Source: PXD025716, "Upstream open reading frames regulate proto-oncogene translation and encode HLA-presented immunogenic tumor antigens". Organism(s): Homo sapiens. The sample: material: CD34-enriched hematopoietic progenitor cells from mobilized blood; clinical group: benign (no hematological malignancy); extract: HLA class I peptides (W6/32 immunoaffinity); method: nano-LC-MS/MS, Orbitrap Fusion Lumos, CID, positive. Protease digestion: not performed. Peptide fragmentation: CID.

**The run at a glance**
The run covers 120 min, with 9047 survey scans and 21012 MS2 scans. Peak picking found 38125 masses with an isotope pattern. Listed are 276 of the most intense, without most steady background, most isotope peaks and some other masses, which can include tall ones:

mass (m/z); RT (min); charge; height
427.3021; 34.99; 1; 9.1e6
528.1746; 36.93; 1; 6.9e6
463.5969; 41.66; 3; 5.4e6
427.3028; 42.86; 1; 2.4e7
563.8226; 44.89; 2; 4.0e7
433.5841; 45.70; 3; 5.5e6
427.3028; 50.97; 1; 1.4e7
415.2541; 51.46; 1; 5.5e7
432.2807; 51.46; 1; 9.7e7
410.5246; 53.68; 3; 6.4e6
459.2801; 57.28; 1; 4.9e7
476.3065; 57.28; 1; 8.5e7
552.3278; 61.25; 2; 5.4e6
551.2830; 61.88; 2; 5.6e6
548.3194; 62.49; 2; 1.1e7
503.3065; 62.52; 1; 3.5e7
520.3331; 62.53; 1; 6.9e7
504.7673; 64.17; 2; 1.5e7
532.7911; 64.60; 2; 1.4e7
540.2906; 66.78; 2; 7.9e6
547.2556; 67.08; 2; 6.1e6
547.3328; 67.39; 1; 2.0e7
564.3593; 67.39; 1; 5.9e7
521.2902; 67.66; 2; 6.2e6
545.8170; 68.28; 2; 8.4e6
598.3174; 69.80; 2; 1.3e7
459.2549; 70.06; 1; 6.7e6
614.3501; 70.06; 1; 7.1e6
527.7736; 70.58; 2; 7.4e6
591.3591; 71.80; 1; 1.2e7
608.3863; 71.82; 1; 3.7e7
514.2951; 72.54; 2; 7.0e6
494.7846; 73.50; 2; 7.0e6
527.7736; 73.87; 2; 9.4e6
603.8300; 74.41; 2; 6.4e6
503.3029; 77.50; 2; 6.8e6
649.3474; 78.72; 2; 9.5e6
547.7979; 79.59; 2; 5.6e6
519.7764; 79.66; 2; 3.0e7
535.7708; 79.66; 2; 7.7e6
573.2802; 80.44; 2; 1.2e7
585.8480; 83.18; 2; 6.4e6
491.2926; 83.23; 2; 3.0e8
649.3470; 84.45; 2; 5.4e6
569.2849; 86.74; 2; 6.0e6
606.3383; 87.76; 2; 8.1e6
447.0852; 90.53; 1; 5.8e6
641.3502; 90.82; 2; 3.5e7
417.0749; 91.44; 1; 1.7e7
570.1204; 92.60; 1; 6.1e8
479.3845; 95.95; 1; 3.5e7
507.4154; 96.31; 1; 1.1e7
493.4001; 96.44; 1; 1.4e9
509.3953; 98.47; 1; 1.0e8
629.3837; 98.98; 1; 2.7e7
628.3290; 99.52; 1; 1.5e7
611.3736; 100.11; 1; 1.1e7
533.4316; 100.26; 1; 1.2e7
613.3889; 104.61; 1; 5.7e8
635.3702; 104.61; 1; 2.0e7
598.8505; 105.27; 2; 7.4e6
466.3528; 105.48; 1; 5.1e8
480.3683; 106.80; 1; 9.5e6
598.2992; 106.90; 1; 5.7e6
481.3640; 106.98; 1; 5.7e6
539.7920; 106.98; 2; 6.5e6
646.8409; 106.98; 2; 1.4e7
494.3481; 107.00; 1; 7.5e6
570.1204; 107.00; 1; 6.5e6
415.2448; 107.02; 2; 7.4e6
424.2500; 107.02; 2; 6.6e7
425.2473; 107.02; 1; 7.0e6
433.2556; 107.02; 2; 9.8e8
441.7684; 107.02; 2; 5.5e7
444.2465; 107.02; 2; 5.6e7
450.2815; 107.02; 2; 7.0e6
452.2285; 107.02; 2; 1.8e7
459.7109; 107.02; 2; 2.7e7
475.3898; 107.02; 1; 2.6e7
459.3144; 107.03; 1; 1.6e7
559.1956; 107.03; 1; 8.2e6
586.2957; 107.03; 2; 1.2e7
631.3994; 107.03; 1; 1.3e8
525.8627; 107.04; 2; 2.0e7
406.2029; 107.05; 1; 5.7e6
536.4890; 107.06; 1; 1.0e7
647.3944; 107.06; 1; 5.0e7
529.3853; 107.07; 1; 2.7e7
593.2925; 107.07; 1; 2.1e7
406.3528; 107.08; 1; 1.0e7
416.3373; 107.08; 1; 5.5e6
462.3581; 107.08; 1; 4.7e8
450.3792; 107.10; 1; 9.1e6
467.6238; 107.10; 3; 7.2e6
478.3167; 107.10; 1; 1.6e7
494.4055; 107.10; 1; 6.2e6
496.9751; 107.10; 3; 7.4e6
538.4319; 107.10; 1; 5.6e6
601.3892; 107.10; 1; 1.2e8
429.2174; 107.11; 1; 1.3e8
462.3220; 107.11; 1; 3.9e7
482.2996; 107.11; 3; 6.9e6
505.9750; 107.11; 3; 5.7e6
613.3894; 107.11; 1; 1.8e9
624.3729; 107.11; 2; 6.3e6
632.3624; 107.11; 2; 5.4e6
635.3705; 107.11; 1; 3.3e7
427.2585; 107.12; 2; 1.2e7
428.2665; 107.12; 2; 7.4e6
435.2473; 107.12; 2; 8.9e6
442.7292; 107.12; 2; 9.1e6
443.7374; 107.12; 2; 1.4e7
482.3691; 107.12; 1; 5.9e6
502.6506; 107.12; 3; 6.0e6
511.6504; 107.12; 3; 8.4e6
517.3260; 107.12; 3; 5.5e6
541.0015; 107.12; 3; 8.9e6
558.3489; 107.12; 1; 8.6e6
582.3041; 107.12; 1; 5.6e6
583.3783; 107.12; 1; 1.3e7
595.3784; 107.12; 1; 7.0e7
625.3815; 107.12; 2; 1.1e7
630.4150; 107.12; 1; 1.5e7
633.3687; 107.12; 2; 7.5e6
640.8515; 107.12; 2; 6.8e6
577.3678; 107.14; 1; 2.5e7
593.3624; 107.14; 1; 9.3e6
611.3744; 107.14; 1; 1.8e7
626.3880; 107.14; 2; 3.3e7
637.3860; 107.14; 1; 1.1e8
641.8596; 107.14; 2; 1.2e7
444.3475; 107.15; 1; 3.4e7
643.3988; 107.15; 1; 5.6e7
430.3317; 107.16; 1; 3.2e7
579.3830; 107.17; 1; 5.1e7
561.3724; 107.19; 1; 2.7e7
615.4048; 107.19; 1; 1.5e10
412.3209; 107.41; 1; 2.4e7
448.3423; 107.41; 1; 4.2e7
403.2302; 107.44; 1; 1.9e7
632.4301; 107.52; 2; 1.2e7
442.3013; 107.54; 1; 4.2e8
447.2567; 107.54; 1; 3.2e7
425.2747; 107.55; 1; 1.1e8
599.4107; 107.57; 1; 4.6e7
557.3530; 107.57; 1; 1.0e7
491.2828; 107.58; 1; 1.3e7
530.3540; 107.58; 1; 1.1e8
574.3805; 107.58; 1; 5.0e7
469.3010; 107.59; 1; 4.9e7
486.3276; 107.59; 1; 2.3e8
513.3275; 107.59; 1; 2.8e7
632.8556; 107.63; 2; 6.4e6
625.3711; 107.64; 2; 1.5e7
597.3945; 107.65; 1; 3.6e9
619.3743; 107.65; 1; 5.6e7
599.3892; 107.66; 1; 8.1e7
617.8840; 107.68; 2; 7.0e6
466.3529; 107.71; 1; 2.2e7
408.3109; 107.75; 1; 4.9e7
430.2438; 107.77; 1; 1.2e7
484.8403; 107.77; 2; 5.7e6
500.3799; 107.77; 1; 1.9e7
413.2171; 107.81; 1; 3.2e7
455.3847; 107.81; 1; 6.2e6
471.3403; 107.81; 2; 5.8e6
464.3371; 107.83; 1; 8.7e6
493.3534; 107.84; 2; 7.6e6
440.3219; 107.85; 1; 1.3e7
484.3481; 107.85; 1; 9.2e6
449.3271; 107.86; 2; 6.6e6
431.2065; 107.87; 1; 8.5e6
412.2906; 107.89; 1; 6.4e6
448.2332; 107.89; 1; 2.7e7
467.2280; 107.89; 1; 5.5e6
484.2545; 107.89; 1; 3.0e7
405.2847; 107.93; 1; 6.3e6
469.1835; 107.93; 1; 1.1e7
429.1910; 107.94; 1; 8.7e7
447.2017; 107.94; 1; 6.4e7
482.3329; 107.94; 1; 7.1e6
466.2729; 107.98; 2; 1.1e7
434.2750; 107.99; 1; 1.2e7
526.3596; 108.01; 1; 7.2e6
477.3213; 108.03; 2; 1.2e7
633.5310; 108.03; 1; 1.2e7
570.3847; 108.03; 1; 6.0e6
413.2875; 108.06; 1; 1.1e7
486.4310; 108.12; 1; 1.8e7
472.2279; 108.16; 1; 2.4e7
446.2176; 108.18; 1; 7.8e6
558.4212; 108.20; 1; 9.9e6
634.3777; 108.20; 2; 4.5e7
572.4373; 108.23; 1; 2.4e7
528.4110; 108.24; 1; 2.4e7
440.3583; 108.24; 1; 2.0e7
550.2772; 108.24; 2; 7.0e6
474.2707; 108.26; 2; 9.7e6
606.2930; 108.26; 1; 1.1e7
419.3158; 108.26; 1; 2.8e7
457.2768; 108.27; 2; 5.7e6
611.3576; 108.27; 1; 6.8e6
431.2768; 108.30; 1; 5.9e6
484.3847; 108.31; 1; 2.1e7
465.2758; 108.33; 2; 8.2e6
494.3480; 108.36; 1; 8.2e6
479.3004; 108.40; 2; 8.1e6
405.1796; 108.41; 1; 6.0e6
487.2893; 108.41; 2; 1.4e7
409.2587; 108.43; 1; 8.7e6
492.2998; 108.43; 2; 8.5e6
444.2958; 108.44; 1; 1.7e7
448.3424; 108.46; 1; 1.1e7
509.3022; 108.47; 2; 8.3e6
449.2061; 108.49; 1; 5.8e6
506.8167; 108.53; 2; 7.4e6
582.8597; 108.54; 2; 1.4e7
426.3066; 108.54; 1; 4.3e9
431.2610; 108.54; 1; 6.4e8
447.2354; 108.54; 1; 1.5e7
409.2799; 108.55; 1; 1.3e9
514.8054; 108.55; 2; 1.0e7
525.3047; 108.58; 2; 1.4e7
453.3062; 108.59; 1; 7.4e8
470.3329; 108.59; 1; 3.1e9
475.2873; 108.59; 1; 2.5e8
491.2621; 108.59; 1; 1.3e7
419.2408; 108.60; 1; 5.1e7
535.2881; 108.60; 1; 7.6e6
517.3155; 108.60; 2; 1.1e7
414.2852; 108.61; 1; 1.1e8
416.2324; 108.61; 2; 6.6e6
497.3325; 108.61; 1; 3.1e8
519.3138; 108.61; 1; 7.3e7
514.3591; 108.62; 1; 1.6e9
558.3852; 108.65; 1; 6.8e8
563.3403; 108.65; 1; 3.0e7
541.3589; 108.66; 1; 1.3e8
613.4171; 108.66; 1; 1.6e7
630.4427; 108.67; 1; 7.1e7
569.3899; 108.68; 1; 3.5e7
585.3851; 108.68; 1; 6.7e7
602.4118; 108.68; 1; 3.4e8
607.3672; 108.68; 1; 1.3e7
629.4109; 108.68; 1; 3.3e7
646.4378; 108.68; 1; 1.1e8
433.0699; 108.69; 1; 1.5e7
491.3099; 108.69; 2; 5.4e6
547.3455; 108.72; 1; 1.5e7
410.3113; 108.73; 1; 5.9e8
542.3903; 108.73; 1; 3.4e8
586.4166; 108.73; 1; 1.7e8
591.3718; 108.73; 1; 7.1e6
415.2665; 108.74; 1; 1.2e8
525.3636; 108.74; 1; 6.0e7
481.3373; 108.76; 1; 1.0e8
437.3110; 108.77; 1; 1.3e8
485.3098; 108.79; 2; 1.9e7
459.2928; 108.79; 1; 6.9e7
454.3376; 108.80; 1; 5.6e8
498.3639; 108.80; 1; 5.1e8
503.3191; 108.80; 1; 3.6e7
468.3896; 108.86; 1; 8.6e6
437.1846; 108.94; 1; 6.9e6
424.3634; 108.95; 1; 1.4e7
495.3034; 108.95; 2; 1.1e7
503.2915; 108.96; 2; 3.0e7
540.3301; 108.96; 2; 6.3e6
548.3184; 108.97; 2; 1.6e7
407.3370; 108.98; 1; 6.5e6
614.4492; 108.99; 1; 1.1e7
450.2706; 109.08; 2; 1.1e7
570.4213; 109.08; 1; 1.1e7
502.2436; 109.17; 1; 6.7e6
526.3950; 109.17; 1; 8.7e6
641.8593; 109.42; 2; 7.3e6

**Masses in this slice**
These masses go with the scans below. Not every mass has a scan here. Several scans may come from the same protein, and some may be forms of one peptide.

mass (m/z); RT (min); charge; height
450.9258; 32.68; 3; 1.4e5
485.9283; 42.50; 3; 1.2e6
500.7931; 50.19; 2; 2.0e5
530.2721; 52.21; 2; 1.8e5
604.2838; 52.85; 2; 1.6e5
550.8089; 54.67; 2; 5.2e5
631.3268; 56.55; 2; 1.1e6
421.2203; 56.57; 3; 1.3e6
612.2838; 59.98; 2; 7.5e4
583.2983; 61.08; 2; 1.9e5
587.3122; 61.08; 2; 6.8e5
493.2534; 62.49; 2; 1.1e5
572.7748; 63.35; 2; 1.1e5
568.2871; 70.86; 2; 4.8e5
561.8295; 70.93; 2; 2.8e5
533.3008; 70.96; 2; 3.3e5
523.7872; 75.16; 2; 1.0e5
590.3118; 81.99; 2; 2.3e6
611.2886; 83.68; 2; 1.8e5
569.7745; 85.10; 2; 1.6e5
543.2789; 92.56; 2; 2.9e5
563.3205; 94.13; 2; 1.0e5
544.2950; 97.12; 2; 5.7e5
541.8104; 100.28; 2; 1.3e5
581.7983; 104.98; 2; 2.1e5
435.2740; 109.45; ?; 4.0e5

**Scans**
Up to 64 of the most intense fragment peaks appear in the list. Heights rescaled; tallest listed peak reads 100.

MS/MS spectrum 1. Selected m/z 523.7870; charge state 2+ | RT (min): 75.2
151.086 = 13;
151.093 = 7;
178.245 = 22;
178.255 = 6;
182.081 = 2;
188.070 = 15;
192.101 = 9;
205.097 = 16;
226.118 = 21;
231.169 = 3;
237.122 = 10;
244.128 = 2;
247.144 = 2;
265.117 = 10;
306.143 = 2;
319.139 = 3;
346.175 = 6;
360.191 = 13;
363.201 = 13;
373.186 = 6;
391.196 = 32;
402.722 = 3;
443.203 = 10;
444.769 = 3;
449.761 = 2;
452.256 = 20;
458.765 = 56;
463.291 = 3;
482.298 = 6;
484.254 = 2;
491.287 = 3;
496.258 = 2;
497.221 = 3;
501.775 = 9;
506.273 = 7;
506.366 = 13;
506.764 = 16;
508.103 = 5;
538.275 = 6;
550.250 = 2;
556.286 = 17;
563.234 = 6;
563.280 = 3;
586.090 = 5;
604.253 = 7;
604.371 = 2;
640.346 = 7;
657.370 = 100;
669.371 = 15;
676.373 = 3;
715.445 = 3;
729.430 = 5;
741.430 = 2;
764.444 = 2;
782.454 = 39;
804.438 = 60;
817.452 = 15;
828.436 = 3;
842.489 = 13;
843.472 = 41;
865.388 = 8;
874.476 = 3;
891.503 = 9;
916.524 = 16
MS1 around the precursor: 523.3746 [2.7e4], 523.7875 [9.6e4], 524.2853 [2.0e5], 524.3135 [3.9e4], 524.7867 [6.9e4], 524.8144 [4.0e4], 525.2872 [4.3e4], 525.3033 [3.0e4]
Marked peaks: 205.097 [y1 +W]; 306.143 [y2 +T]; 443.203 [y3 +H]; 556.286 [y4 +L]; 669.371 [y5 +L]; 782.454 [y6 +L]; 265.117 [b2 +YT]; 491.287 [b4 +LL]; 604.371 [b5 +L]; 741.430 [b6 +H]; 538.275 [y4-H2O]; 764.444 [y6-H2O]; 360.191 [b3-H2O]; 237.122 [a2]; 463.291 [a4]
ID: YTLLLHTW
Probability: 99%
Apparently also in the isolation window: GSVFPKLNW, charge 2, m/z 524.28; its peaks: 244.128 [b3]; 319.139 [y2]; 391.196 [b4]; 657.370 [y5]; 729.430 [b7]; 804.438 [y6]; 843.472 [b8]

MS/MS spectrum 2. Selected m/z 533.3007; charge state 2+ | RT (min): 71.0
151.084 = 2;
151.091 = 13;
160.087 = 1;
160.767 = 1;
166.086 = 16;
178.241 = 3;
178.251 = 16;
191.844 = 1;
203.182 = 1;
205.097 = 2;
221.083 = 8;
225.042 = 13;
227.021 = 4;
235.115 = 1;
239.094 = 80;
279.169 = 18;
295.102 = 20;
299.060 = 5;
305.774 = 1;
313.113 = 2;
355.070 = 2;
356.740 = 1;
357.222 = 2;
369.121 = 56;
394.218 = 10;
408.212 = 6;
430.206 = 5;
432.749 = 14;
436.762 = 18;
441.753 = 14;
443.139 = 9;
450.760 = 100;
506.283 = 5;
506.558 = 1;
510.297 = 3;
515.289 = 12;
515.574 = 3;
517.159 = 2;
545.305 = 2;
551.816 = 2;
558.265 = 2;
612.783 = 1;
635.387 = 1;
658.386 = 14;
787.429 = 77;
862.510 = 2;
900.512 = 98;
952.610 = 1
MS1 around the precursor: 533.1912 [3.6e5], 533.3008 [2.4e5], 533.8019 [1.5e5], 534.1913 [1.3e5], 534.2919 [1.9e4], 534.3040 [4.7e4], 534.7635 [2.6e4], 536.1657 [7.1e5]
Marked peaks: 166.086 [y1 +F]; 279.169 [y2 +L]; 408.212 [y3 +E]; 357.222 [b3 +RSI]; 545.305 [b5 +ST]; 658.386 [b6 +L]; 787.429 [b7 +E]; 394.218 [b7++]; 900.512 [b8 +L]; 450.760 [b8++]; 441.753 [b8-H2O++]
ID: RSISTLELF
Probability: 99%

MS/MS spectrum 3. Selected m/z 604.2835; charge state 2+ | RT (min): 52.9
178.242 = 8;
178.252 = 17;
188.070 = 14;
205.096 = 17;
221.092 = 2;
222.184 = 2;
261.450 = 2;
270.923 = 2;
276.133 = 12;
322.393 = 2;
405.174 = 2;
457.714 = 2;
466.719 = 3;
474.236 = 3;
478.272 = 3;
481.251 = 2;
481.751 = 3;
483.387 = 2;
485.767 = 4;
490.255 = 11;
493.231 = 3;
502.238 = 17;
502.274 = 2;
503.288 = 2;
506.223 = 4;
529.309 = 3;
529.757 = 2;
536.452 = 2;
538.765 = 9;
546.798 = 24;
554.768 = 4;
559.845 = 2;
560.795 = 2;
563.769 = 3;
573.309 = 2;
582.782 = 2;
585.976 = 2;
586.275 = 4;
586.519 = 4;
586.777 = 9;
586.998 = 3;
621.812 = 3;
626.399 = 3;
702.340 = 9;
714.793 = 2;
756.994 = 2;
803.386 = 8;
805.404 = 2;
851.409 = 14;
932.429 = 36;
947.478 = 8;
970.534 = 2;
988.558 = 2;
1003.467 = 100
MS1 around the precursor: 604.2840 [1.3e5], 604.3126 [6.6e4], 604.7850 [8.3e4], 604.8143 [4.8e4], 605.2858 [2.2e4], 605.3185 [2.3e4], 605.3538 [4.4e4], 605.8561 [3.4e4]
Marked peaks: 205.096 [y1 +W]; 276.133 [y2 +A]; 405.174 [y3 +E]; 506.223 [y4 +T]; 702.340 [b6]; 803.386 [b7 +T]; 932.429 [b8 +E]; 466.719 [b8++]; 1003.467 [b9 +A]; 502.238 [b9++]; 457.714 [b8-H2O++]; 493.231 [b9-H2O++]
ID: RTTDDLTEAW
Probability: 99%

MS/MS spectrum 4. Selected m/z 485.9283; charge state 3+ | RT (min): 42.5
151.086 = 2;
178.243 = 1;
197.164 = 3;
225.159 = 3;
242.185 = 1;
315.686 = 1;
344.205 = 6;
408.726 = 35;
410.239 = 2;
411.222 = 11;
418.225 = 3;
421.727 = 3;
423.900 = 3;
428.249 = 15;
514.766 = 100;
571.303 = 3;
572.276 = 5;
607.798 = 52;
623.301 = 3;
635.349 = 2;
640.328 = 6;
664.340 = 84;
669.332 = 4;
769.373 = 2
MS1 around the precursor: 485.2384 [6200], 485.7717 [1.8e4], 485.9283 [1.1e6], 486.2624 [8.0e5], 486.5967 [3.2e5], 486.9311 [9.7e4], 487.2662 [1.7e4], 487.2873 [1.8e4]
Marked peaks: 344.205 [y5++]; 408.726 [y6++ +E]; 514.766 [y8++ +PD]; 572.276 [y9++ +D]; 607.798 [y10++ +A]; 664.340 [y11++ +L]; 242.185 [b2 +KL]; 428.249 [b4 +AD]; 640.328 [b6 +PD]; 769.373 [b7 +E]; 571.303 [y4-NH3]; 225.159 [b2-NH3]; 410.239 [b4-H2O]; 411.222 [b4-NH3]; 623.301 [b6-NH3]
ID: KLADPDEVARRW
Probability: 99%

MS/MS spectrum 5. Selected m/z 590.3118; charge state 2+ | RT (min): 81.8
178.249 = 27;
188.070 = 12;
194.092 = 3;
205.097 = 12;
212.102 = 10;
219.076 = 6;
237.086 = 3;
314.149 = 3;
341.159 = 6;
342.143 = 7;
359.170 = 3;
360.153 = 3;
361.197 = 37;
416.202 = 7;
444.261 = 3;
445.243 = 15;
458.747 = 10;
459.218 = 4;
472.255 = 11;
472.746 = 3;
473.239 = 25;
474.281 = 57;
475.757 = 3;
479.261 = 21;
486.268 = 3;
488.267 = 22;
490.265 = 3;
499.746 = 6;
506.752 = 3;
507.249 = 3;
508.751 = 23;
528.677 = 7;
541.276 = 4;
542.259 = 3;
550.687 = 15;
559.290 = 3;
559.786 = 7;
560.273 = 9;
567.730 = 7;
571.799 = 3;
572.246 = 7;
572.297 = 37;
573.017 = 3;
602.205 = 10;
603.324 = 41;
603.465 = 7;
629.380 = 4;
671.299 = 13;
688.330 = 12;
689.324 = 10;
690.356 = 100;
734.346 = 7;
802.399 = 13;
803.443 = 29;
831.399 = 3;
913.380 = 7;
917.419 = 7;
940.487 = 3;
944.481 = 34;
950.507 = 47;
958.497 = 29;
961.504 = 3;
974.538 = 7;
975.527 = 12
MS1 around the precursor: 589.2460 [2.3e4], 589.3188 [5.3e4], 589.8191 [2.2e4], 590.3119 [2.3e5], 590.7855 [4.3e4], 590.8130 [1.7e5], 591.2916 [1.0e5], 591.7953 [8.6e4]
Marked peaks: 205.097 [y1 +W]; 361.197 [y2 +R]; 474.281 [y3 +I]; 603.324 [y4 +E]; 690.356 [y5 +S]; 803.443 [y6 +L]; 950.507 [y7 +F]; 475.757 [y7++]; 490.265 [b4]; 975.527 [b8]; 488.267 [b8++]; 212.102 [b2-H2O]; 359.170 [b3-H2O]; 360.153 [b3-NH3]; 472.255 [b4-H2O]; 473.239 [b4-NH3]; 559.290 [b5-H2O]; 560.273 [b5-NH3]; 688.330 [b6-H2O]; 802.399 [b7-NH3]; 958.497 [b8-NH3]; 479.261 [b8-H2O++]; 486.268 [int(SEIR)]
ID: QTFLSEIRW
Probability: 99%

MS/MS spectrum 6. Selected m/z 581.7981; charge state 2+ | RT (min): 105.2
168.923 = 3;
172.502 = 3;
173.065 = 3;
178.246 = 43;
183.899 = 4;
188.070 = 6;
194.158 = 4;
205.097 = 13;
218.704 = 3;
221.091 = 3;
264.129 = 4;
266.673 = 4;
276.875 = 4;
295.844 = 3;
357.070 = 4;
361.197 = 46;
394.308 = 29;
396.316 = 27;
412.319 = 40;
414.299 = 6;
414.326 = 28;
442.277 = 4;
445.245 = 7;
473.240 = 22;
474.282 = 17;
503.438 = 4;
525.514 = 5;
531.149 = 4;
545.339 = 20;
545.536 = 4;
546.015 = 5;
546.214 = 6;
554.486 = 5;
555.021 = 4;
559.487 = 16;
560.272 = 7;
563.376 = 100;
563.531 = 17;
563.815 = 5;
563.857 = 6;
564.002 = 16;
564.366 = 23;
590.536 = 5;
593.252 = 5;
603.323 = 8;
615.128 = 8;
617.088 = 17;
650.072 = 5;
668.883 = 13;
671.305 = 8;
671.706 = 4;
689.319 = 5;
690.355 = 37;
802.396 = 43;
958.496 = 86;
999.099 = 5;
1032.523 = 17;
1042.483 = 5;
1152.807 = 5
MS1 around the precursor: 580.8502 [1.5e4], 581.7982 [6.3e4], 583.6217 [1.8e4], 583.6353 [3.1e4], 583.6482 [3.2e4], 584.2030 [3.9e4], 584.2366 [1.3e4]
Compared with scan 5, the neutral mass is about 17.03 Da lighter. Recurring here: that scan's y1, y2, y3, y4 and y5. Shifted by that mass: scan 5's b4 to 473.240, b8 to 958.496.
Marked peaks: 205.097 [y1 +W]; 361.197 [y2 +R]; 474.282 [y3 +I]; 603.323 [y4 +E]; 690.355 [y5 +S]; 473.240 [b4]; 560.272 [b5 +S]; 689.319 [b6 +E]; 802.396 [b7 +I]; 958.496 [b8 +R]; 671.305 [b6-H2O]; 445.245 [a4]
ID: [-17.0265]-QTFLSEIRW
Probability: 99%

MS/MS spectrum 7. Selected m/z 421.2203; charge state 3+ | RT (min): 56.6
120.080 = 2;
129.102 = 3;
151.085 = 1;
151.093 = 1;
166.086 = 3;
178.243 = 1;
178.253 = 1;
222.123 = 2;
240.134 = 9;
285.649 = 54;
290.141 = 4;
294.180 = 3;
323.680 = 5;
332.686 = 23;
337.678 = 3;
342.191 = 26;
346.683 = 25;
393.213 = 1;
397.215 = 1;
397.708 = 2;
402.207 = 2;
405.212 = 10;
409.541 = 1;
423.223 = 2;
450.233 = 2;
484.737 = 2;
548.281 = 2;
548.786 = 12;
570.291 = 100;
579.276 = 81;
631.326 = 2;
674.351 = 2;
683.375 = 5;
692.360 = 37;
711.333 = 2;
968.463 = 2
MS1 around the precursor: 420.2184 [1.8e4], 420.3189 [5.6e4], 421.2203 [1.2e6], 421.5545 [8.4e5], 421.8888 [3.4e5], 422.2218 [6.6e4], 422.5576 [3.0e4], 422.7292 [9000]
Marked peaks: 166.086 [y1 +F]; 294.180 [y2 +K]; 423.223 [y3 +E]; 570.291 [y4 +F]; 285.649 [y4++]; 683.375 [y5 +I]; 342.191 [y5++]; 393.213 [b3 +KTY]; 450.233 [b4 +G]; 579.276 [b5 +E]; 290.141 [b5++]; 692.360 [b6 +I]; 346.683 [b6++]; 968.463 [b8 +FE]; 484.737 [b8++]; 548.786 [b9++ +K]; 405.212 [y3-H2O]; 397.708 [y6-H2O++]; 674.351 [b6-H2O]; 337.678 [b6-H2O++]; 631.326 [precursor++]; 120.080 [imm. F]
ID: KTYGEIFEKF
Probability: 99%

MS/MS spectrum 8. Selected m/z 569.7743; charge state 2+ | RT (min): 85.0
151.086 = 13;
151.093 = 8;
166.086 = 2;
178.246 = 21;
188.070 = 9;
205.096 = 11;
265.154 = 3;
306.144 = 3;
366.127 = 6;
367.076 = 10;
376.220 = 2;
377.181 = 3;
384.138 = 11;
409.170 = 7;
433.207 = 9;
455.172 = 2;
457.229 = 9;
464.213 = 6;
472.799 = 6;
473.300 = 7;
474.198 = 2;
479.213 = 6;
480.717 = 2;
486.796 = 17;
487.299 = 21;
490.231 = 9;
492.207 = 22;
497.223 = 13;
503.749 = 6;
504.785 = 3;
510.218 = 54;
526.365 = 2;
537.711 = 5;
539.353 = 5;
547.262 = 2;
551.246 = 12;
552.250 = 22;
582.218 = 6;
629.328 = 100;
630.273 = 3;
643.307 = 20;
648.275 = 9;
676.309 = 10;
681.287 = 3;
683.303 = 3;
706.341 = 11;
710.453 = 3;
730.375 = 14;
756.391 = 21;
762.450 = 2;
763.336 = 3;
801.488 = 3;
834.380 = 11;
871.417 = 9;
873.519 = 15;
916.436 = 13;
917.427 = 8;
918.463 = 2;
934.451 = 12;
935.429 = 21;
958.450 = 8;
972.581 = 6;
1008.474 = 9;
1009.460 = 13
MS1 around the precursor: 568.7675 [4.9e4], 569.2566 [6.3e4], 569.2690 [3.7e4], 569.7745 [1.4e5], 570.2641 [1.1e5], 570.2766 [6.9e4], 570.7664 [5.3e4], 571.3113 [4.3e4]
Marked peaks: 205.096 [y1 +W]; 433.207 [y3 +DL]; 629.328 [y5 +PV]; 730.375 [y6 +T]; 409.170 [b4]; 510.218 [b5 +T]; 706.341 [b7 +PV]; 934.451 [b9 +DL]; 492.207 [b5-H2O]; 916.436 [b9-H2O]
ID: SSYATPVDLW
Probability: 90%
Apparently also in the isolation window: QTLM[+15.9949]WSATW, charge 2, m/z 570.26; its peaks: 306.144 [y2]; 377.181 [y3]; 464.213 [y4]; 490.231 [b4]; 676.309 [b5]; 834.380 [b7]; 935.429 [b8]

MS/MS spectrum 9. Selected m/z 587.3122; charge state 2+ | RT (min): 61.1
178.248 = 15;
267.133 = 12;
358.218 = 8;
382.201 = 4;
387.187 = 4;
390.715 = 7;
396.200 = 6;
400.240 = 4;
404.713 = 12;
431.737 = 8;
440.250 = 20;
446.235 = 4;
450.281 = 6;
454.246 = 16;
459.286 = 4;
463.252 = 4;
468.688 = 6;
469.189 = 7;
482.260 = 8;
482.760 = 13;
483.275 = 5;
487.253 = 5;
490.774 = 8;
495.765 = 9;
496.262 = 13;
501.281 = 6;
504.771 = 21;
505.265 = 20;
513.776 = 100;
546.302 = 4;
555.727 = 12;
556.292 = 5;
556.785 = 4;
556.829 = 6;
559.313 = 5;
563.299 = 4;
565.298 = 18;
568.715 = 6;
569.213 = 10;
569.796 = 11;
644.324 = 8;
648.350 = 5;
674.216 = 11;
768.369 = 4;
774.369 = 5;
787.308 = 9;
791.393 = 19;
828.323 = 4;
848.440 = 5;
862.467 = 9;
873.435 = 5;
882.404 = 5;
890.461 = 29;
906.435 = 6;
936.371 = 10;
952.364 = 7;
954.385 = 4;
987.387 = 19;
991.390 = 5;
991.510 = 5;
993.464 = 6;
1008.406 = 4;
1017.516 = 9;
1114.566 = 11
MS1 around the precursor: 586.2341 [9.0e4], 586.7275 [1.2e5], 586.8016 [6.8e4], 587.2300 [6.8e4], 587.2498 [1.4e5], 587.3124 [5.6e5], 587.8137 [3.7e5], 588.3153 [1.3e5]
Marked peaks: 267.133 [y2 +TF]; 1017.516 [y9]; 400.240 [b3 +RSR]; 404.713 [b7++]; 454.246 [b8++ +V]; 504.771 [b9++ +T]; 644.324 [b6-NH3]; 791.393 [b7-NH3]; 396.200 [b7-NH3++]; 890.461 [b8-NH3]; 991.510 [b9-NH3]; 495.765 [b9-H2O++]; 496.262 [b9-NH3++]
ID: RSRGFGFVTF
Probability: 99%

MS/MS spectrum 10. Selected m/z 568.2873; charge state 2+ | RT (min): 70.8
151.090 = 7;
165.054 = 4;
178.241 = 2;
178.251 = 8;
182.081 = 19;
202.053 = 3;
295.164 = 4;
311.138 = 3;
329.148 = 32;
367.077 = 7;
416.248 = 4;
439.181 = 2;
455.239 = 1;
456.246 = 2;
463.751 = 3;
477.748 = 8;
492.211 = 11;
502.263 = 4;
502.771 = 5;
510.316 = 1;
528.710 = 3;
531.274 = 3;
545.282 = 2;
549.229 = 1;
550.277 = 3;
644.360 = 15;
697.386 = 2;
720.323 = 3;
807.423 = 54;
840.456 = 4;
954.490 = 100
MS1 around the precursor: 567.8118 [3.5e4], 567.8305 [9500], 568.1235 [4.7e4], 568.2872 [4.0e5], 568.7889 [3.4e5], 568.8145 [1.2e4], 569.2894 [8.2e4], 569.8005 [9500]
Marked peaks: 182.081 [y1 +Y]; 329.148 [y2 +F]; 492.211 [y3 +Y]; 720.323 [y5 +DL]; 416.248 [b4]; 531.274 [b5 +D]; 644.360 [b6 +L]; 807.423 [b7 +Y]; 954.490 [b8 +F]; 477.748 [b8++]; 311.138 [y2-H2O]
ID: KSSIDLYFY
Probability: 99%

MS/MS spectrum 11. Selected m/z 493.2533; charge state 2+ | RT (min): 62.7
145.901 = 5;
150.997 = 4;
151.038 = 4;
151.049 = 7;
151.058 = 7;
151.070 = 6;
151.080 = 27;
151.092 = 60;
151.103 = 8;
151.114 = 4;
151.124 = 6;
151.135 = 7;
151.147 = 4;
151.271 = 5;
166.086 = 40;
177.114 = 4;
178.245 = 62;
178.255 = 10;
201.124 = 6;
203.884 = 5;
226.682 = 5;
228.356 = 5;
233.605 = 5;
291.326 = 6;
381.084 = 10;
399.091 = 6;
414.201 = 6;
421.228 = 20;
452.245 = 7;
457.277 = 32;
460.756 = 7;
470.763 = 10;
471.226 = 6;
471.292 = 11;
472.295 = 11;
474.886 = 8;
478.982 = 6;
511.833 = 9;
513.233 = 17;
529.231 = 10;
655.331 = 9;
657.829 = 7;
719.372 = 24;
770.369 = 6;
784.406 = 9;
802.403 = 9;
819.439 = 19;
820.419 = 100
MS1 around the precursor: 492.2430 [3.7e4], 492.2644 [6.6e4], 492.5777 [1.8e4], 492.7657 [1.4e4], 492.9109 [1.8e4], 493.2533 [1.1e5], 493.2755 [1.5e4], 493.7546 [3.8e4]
Marked peaks: 166.086 [y1 +F]; 414.201 [y3 +FT]; 529.231 [y4 +D]; 770.369 [y7 +LGA]; 457.277 [b5]; 719.372 [b7 +DF]; 820.419 [b8 +T]; 802.403 [b8-H2O]
ID: KSLGADFTF
Probability: 99%

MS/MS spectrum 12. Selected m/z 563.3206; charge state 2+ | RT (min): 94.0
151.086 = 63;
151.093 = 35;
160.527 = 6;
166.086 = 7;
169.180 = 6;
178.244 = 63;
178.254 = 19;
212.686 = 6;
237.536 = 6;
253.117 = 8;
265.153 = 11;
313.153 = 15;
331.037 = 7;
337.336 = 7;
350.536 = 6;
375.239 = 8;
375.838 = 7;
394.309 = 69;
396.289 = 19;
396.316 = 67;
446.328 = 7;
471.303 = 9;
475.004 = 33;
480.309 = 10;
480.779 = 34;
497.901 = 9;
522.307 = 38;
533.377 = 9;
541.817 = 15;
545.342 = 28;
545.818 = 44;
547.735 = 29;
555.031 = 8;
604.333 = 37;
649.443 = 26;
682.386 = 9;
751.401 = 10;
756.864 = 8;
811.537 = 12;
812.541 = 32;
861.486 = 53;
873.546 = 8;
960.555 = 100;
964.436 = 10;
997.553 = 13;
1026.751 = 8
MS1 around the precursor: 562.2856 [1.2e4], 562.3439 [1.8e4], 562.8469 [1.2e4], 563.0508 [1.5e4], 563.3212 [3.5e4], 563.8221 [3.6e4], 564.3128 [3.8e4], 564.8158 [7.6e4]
Marked peaks: 166.086 [y1 +F]; 265.153 [y2 +V]; 604.333 [y5 +PLE]; 751.401 [y6 +F]; 375.239 [b3 +KVF]; 522.307 [b4 +F]; 861.486 [b7 +PLE]; 960.555 [b8 +V]; 480.779 [b8++]
ID: KVFFPLEVF
Probability: 99%

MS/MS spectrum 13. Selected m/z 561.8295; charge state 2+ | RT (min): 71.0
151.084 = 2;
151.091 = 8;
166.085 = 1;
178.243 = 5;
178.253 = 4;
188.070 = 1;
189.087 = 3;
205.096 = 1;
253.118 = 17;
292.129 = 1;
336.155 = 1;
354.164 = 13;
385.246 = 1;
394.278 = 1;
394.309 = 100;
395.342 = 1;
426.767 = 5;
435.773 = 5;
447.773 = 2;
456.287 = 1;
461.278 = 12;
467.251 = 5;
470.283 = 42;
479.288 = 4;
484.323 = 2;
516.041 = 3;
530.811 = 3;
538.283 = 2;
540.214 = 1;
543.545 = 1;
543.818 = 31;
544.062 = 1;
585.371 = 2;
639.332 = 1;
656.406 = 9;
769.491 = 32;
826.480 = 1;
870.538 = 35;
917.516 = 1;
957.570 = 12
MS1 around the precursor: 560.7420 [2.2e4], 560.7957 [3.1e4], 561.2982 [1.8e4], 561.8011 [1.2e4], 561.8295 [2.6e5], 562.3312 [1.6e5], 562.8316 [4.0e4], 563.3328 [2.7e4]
Marked peaks: 166.085 [y1 +F]; 253.118 [y2 +S]; 354.164 [y3 +T]; 467.251 [y4 +L]; 538.283 [y5 +A]; 639.332 [y6 +T]; 484.323 [b4]; 585.371 [b5 +T]; 656.406 [b6 +A]; 769.491 [b7 +L]; 385.246 [b7++]; 870.538 [b8 +T]; 435.773 [b8++]; 957.570 [b9 +S]; 479.288 [b9++]; 336.155 [y3-H2O]; 426.767 [b8-H2O++]; 470.283 [b9-H2O++]; 189.087 [int(TS)]
ID: RLLTTALTSF
Probability: 99%

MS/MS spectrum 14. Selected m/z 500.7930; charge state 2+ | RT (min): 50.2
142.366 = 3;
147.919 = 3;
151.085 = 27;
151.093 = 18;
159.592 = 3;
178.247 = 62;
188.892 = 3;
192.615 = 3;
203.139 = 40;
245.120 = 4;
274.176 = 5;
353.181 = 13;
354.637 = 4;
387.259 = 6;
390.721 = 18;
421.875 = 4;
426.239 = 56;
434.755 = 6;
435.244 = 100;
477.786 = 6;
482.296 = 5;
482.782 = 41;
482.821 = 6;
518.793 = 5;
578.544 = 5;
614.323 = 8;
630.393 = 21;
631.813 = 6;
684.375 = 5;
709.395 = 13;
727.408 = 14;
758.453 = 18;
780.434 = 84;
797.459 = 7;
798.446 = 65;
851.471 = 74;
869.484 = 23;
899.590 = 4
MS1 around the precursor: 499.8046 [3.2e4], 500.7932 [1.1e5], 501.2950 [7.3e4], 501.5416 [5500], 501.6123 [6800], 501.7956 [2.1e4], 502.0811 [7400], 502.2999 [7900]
Marked peaks: 203.139 [y2 +AL]; 274.176 [y3 +A]; 387.259 [y4 +L]; 630.393 [y6 +SR]; 758.453 [y7 +Q]; 614.323 [b5]; 727.408 [b6 +L]; 798.446 [b7 +A]; 869.484 [b8 +A]; 435.244 [b8++]; 353.181 [b3-H2O]; 709.395 [b6-H2O]; 780.434 [b7-H2O]; 390.721 [b7-H2O++]; 851.471 [b8-H2O]; 426.239 [b8-H2O++]
ID: ELQSRLAAL
Probability: 95%

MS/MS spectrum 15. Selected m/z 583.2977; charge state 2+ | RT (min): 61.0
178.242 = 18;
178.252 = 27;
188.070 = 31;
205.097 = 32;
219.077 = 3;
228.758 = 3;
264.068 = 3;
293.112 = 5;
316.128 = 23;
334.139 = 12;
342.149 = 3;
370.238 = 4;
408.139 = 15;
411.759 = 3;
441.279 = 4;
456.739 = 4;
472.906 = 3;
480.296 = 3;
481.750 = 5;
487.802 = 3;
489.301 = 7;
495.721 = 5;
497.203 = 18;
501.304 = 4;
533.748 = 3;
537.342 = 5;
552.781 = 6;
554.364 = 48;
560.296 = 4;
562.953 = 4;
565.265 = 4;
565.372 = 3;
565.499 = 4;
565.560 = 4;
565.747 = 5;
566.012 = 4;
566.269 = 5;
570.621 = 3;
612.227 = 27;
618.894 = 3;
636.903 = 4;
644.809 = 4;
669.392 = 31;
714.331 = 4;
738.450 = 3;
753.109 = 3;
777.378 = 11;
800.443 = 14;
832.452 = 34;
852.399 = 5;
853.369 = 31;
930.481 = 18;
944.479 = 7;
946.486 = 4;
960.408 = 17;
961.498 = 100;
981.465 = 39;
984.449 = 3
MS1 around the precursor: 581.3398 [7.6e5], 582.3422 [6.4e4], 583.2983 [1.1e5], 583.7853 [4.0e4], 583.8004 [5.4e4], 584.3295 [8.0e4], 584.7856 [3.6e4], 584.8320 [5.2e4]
Marked peaks: 205.097 [y1 +W]; 334.139 [y2 +E]; 497.203 [y3 +Y]; 612.227 [y4 +D]; 853.369 [y6 +QL]; 981.465 [y7 +K]; 441.279 [b4]; 554.364 [b5 +L]; 669.392 [b6 +D]; 832.452 [b7 +Y]; 961.498 [b8 +E]; 316.128 [y2-H2O]; 537.342 [b5-NH3]; 944.479 [b8-NH3]; 293.112 [int(YE)]; 408.139 [int(DYE)]
ID: AIKQLDYEW
Probability: 99%

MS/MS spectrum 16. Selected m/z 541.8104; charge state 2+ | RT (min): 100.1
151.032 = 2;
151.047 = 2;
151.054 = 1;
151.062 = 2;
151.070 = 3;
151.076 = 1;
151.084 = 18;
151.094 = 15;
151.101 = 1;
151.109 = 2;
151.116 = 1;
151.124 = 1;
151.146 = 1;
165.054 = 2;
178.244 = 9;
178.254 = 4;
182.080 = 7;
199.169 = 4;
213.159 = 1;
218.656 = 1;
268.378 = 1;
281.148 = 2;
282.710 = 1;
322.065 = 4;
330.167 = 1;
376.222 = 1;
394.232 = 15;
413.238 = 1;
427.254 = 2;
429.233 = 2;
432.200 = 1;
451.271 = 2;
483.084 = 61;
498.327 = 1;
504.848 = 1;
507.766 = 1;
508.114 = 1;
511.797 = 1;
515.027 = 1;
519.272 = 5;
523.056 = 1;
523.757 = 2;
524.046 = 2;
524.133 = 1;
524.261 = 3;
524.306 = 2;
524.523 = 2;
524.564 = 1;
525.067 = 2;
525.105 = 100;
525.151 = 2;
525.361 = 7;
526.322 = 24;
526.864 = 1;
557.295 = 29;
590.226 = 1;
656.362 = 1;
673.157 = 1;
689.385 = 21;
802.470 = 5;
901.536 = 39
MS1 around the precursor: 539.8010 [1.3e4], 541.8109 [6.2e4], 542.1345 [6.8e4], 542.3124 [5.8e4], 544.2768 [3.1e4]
Marked peaks: 182.080 [y1 +Y]; 281.148 [y2 +V]; 394.232 [y3 +L]; 557.295 [y4 +Y]; 656.362 [y5 +V]; 213.159 [b2 +VL]; 427.254 [b4 +DV]; 526.322 [b5 +V]; 689.385 [b6 +Y]; 802.470 [b7 +L]; 901.536 [b8 +V]; 376.222 [y3-H2O]; 498.327 [a5]
ID: VLDVVYLVY
Probability: 99%

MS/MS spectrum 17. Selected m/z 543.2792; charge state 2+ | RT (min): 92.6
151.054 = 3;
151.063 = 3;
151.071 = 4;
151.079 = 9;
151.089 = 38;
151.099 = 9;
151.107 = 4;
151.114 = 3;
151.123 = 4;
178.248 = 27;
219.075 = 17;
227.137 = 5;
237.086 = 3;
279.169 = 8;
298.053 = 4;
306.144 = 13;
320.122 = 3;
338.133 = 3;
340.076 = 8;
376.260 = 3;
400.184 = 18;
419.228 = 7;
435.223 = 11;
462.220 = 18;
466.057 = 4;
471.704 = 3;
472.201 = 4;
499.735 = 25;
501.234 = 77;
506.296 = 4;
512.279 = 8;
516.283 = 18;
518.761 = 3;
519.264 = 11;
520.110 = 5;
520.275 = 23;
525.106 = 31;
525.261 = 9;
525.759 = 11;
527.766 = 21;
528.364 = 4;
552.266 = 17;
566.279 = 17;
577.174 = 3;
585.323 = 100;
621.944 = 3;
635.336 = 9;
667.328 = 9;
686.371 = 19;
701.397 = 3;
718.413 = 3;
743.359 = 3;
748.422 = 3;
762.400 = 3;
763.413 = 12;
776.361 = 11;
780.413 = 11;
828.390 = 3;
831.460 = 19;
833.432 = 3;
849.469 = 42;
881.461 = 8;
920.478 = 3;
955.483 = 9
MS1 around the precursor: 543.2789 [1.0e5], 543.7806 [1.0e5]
Marked peaks: 400.184 [y3 +FSF]; 501.234 [y4 +T]; 743.359 [y6 +EI]; 585.323 [b5]; 686.371 [b6 +T]; 833.432 [b7 +F]; 920.478 [b8 +S]
ID: TLQEITFSF
Probability: 80%
Lower-ranked matches: FASLTFEGTL - 10%
More than one peptide fits the precursor and some of the fragments.

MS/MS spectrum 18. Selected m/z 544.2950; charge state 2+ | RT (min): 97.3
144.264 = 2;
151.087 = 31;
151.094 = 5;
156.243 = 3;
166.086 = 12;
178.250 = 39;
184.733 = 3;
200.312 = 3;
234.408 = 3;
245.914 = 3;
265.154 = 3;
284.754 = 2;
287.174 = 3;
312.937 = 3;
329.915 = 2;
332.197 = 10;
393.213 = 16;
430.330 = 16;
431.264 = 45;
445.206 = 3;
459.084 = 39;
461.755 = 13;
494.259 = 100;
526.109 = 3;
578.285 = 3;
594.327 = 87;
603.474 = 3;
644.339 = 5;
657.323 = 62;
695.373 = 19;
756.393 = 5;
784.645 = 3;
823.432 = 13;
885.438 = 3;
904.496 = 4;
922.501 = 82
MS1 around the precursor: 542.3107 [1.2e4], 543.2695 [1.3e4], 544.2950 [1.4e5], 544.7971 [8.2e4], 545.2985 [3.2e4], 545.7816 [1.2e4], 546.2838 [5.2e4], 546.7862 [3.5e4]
Marked peaks: 166.086 [y1 +F]; 265.154 [y2 +V]; 393.213 [y3 +Q]; 494.259 [y4 +T]; 657.323 [y5 +Y]; 756.393 [y6 +V]; 332.197 [b3 +ALF]; 431.264 [b4 +V]; 594.327 [b5 +Y]; 695.373 [b6 +T]; 823.432 [b7 +Q]; 922.501 [b8 +V]; 904.496 [b8-H2O]
ID: ALFVYTQVF
Probability: 99%

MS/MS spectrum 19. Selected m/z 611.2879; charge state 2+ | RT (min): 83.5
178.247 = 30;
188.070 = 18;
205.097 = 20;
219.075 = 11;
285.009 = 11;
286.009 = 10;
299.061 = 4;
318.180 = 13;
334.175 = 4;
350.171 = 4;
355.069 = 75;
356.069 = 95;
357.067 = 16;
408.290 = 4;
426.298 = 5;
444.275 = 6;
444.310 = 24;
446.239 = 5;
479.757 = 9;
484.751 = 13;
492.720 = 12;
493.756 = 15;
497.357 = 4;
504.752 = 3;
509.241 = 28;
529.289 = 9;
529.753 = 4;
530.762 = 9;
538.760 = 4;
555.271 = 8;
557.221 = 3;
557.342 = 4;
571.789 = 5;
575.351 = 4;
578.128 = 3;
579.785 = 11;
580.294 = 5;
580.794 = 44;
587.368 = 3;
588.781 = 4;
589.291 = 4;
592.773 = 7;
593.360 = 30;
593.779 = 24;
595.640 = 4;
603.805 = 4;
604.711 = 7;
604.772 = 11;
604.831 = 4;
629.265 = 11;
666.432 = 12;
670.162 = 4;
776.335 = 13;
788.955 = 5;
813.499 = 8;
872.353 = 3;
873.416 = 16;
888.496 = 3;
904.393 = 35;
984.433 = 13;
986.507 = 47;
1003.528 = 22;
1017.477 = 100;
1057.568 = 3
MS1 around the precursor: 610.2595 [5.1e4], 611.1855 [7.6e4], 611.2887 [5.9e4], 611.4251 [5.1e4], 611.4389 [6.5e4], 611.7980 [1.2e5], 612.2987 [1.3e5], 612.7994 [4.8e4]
Marked peaks: 205.097 [y1 +W]; 318.180 [y2 +L]; 446.239 [y3 +Q]; 629.265 [b5]; 776.335 [b6 +F]; 904.393 [b7 +Q]; 1017.477 [b8 +L]; 509.241 [b8++]
ID: HTNFEFQLW
Probability: 99%

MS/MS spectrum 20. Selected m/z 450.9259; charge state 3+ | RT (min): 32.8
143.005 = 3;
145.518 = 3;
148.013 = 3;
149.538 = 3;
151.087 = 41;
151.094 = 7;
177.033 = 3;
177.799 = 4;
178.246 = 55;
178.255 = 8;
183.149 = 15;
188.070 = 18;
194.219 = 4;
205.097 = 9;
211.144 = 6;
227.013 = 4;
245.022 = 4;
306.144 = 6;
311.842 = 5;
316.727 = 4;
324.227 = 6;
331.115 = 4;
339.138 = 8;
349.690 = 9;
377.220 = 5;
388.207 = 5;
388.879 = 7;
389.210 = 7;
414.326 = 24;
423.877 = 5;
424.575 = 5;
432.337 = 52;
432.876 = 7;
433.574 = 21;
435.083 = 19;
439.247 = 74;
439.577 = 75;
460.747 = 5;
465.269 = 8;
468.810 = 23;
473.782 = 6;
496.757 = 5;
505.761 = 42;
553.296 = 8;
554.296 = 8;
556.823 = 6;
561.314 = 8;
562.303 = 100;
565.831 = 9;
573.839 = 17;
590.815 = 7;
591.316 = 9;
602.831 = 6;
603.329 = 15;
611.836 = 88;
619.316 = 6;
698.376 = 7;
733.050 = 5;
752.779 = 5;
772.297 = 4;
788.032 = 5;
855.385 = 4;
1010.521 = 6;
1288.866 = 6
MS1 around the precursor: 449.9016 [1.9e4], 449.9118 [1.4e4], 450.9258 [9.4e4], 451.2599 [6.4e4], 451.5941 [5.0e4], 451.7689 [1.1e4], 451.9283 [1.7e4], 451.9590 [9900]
Marked peaks: 205.097 [y1 +W]; 306.144 [y2 +T]; 561.314 [y4 +RV]; 698.376 [y5 +H]; 349.690 [y5++]; 1010.521 [y8 +PTN]; 505.761 [y8++]; 562.303 [y9++ +L]; 611.836 [y10++ +V]; 473.782 [b8++]; 573.839 [b10++ +VT]; 496.757 [y8-H2O++]; 553.296 [y9-H2O++]; 602.831 [y10-H2O++]; 603.329 [y10-NH3++]; 211.144 [b2-NH3]; 324.227 [b3-NH3]; 465.269 [b8-NH3++]
ID: KVLPTNHRVTW
Probability: 99%

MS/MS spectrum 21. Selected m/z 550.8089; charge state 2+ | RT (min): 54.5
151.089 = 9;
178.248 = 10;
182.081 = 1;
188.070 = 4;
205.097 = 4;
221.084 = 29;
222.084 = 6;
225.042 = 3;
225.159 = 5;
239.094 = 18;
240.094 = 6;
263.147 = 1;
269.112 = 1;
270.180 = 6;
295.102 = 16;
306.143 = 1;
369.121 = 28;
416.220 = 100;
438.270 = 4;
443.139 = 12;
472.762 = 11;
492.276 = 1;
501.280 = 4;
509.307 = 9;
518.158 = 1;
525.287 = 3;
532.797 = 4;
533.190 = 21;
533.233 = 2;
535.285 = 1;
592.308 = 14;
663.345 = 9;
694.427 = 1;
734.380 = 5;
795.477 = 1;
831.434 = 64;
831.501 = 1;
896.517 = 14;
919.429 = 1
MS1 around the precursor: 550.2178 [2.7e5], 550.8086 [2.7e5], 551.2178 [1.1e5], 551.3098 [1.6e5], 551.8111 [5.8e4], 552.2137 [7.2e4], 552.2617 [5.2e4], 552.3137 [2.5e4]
Marked peaks: 205.097 [y1 +W]; 306.143 [y2 +T]; 535.285 [y4 +KT]; 592.308 [y5 +G]; 663.345 [y6 +A]; 734.380 [y7 +A]; 831.434 [y8 +P]; 416.220 [y8++]; 472.762 [y9++ +L]; 270.180 [b3 +VGL]; 438.270 [b5 +PA]; 509.307 [b6 +A]; 694.427 [b8 +GK]; 795.477 [b9 +T]; 896.517 [b10 +T]
ID: VGLPAAGKTTW
Probability: 99%

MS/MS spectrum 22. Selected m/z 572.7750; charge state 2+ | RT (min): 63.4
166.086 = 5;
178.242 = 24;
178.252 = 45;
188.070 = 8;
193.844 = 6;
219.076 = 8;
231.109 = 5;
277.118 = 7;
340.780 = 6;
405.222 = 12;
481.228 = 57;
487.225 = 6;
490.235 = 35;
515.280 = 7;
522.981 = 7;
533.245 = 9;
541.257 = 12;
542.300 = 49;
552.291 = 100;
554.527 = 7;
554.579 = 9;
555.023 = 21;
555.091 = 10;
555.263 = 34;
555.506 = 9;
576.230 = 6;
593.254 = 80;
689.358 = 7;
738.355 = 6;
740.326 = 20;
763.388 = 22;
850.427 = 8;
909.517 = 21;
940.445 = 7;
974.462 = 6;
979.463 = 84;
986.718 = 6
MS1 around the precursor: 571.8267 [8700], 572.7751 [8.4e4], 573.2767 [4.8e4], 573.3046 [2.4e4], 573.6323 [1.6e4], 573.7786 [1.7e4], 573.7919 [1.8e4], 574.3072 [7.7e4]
Marked peaks: 166.086 [y1 +F]; 593.254 [y5]; 740.326 [y6 +F]; 405.222 [b3 +RTF]; 552.291 [b4 +F]; 763.388 [b6 +PN]; 850.427 [b7 +S]; 979.463 [b8 +E]; 490.235 [b8++]; 277.118 [y2-H2O]; 576.230 [y5-NH3]; 481.228 [b8-H2O++]
ID: RTFFPNSEF
Probability: 99%

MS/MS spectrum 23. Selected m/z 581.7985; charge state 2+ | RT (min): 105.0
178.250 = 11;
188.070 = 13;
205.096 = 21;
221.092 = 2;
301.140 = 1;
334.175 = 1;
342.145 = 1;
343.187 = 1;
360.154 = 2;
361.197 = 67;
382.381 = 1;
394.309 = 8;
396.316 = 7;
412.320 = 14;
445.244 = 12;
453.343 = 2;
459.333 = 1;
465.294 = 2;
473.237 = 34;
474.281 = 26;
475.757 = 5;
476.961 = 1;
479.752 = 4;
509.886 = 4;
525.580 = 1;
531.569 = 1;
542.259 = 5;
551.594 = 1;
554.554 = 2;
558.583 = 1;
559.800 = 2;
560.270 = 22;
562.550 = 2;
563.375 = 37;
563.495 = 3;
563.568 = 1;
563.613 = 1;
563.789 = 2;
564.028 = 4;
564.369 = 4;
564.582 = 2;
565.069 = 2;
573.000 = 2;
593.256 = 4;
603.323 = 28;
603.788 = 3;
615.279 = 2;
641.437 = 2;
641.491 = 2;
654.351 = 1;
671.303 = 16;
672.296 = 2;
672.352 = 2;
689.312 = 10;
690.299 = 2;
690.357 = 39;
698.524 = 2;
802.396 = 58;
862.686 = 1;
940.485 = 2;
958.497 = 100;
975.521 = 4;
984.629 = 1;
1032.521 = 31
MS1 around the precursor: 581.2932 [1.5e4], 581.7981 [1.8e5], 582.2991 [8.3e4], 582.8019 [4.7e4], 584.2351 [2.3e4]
Same precursor as scan 6 and at about the same time. Shared peaks include that scan's b6, b7, b8, y1, y2, y3, y4 and y5.
Marked peaks: 205.096 [y1 +W]; 361.197 [y2 +R]; 474.281 [y3 +I]; 603.323 [y4 +E]; 690.357 [y5 +S]; 475.757 [y7++ +FL]; 360.154 [b3 +[-17.0265]-QTF]; 473.237 [b4 +L]; 560.270 [b5 +S]; 689.312 [b6 +E]; 802.396 [b7 +I]; 958.497 [b8 +R]; 479.752 [b8++]; 343.187 [y2-H2O]; 342.145 [b3-H2O]; 542.259 [b5-H2O]; 671.303 [b6-H2O]; 940.485 [b8-H2O]; 445.244 [a4]
ID: [-17.0265]-QTFLSEIRW
Probability: 99%

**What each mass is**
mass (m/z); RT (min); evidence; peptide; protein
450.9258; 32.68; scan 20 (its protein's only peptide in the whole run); KVLPTNHRVTW; VAV3 (rests on one peptide)
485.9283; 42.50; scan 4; KLADPDEVARRW; ETS2
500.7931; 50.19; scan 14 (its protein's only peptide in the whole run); ELQSRLAAL; TRAPPC5 (rests on one peptide)
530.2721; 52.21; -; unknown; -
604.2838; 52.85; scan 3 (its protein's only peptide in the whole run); RTTDDLTEAW; GMFG (rests on one peptide)
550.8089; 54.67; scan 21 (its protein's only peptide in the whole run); VGLPAAGKTTW; HNRNPUL1 (rests on one peptide)
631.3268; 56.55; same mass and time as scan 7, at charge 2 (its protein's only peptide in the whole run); KTYGEIFEKF; NDUFC2 (rests on one peptide)
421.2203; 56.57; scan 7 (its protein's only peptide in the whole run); KTYGEIFEKF; NDUFC2 (rests on one peptide)
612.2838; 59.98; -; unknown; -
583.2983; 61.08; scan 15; AIKQLDYEW; PRKAA1
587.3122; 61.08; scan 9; RSRGFGFVTF; HNRNPA2B1 (or a close relative)
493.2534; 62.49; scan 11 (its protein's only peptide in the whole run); KSLGADFTF; MMS19 (rests on one peptide)
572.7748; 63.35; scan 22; RTFFPNSEF; ABRAXAS1
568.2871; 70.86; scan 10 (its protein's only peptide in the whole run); KSSIDLYFY; COPZ1 (rests on one peptide)
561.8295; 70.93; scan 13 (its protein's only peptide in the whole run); RLLTTALTSF; FANCE (rests on one peptide)
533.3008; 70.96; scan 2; RSISTLELF; LRRC41
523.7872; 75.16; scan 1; YTLLLHTW; DOCK2
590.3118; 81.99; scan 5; QTFLSEIRW; SSBP2 (or a close relative)
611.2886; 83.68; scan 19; HTNFEFQLW; DOCK2
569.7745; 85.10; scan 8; SSYATPVDLW; CDK6
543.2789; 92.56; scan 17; TLQEITFSF (uncertain); LRRC41, if the peptide is right
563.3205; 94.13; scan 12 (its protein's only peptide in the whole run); KVFFPLEVF; GPR55 (rests on one peptide)
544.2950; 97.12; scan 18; ALFVYTQVF; GEMIN4
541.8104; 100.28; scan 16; VLDVVYLVY; APOL1
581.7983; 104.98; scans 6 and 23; [-17.0265]-QTFLSEIRW; SSBP2 (or a close relative)
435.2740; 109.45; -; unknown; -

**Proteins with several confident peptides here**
- Scans 1 and 19: 2 peptides of Dedicator of cytokinesis protein 2 (DOCK2, Q92608). These scans cover residues 1018-1026 and 1242-1249 of its 1830 residues.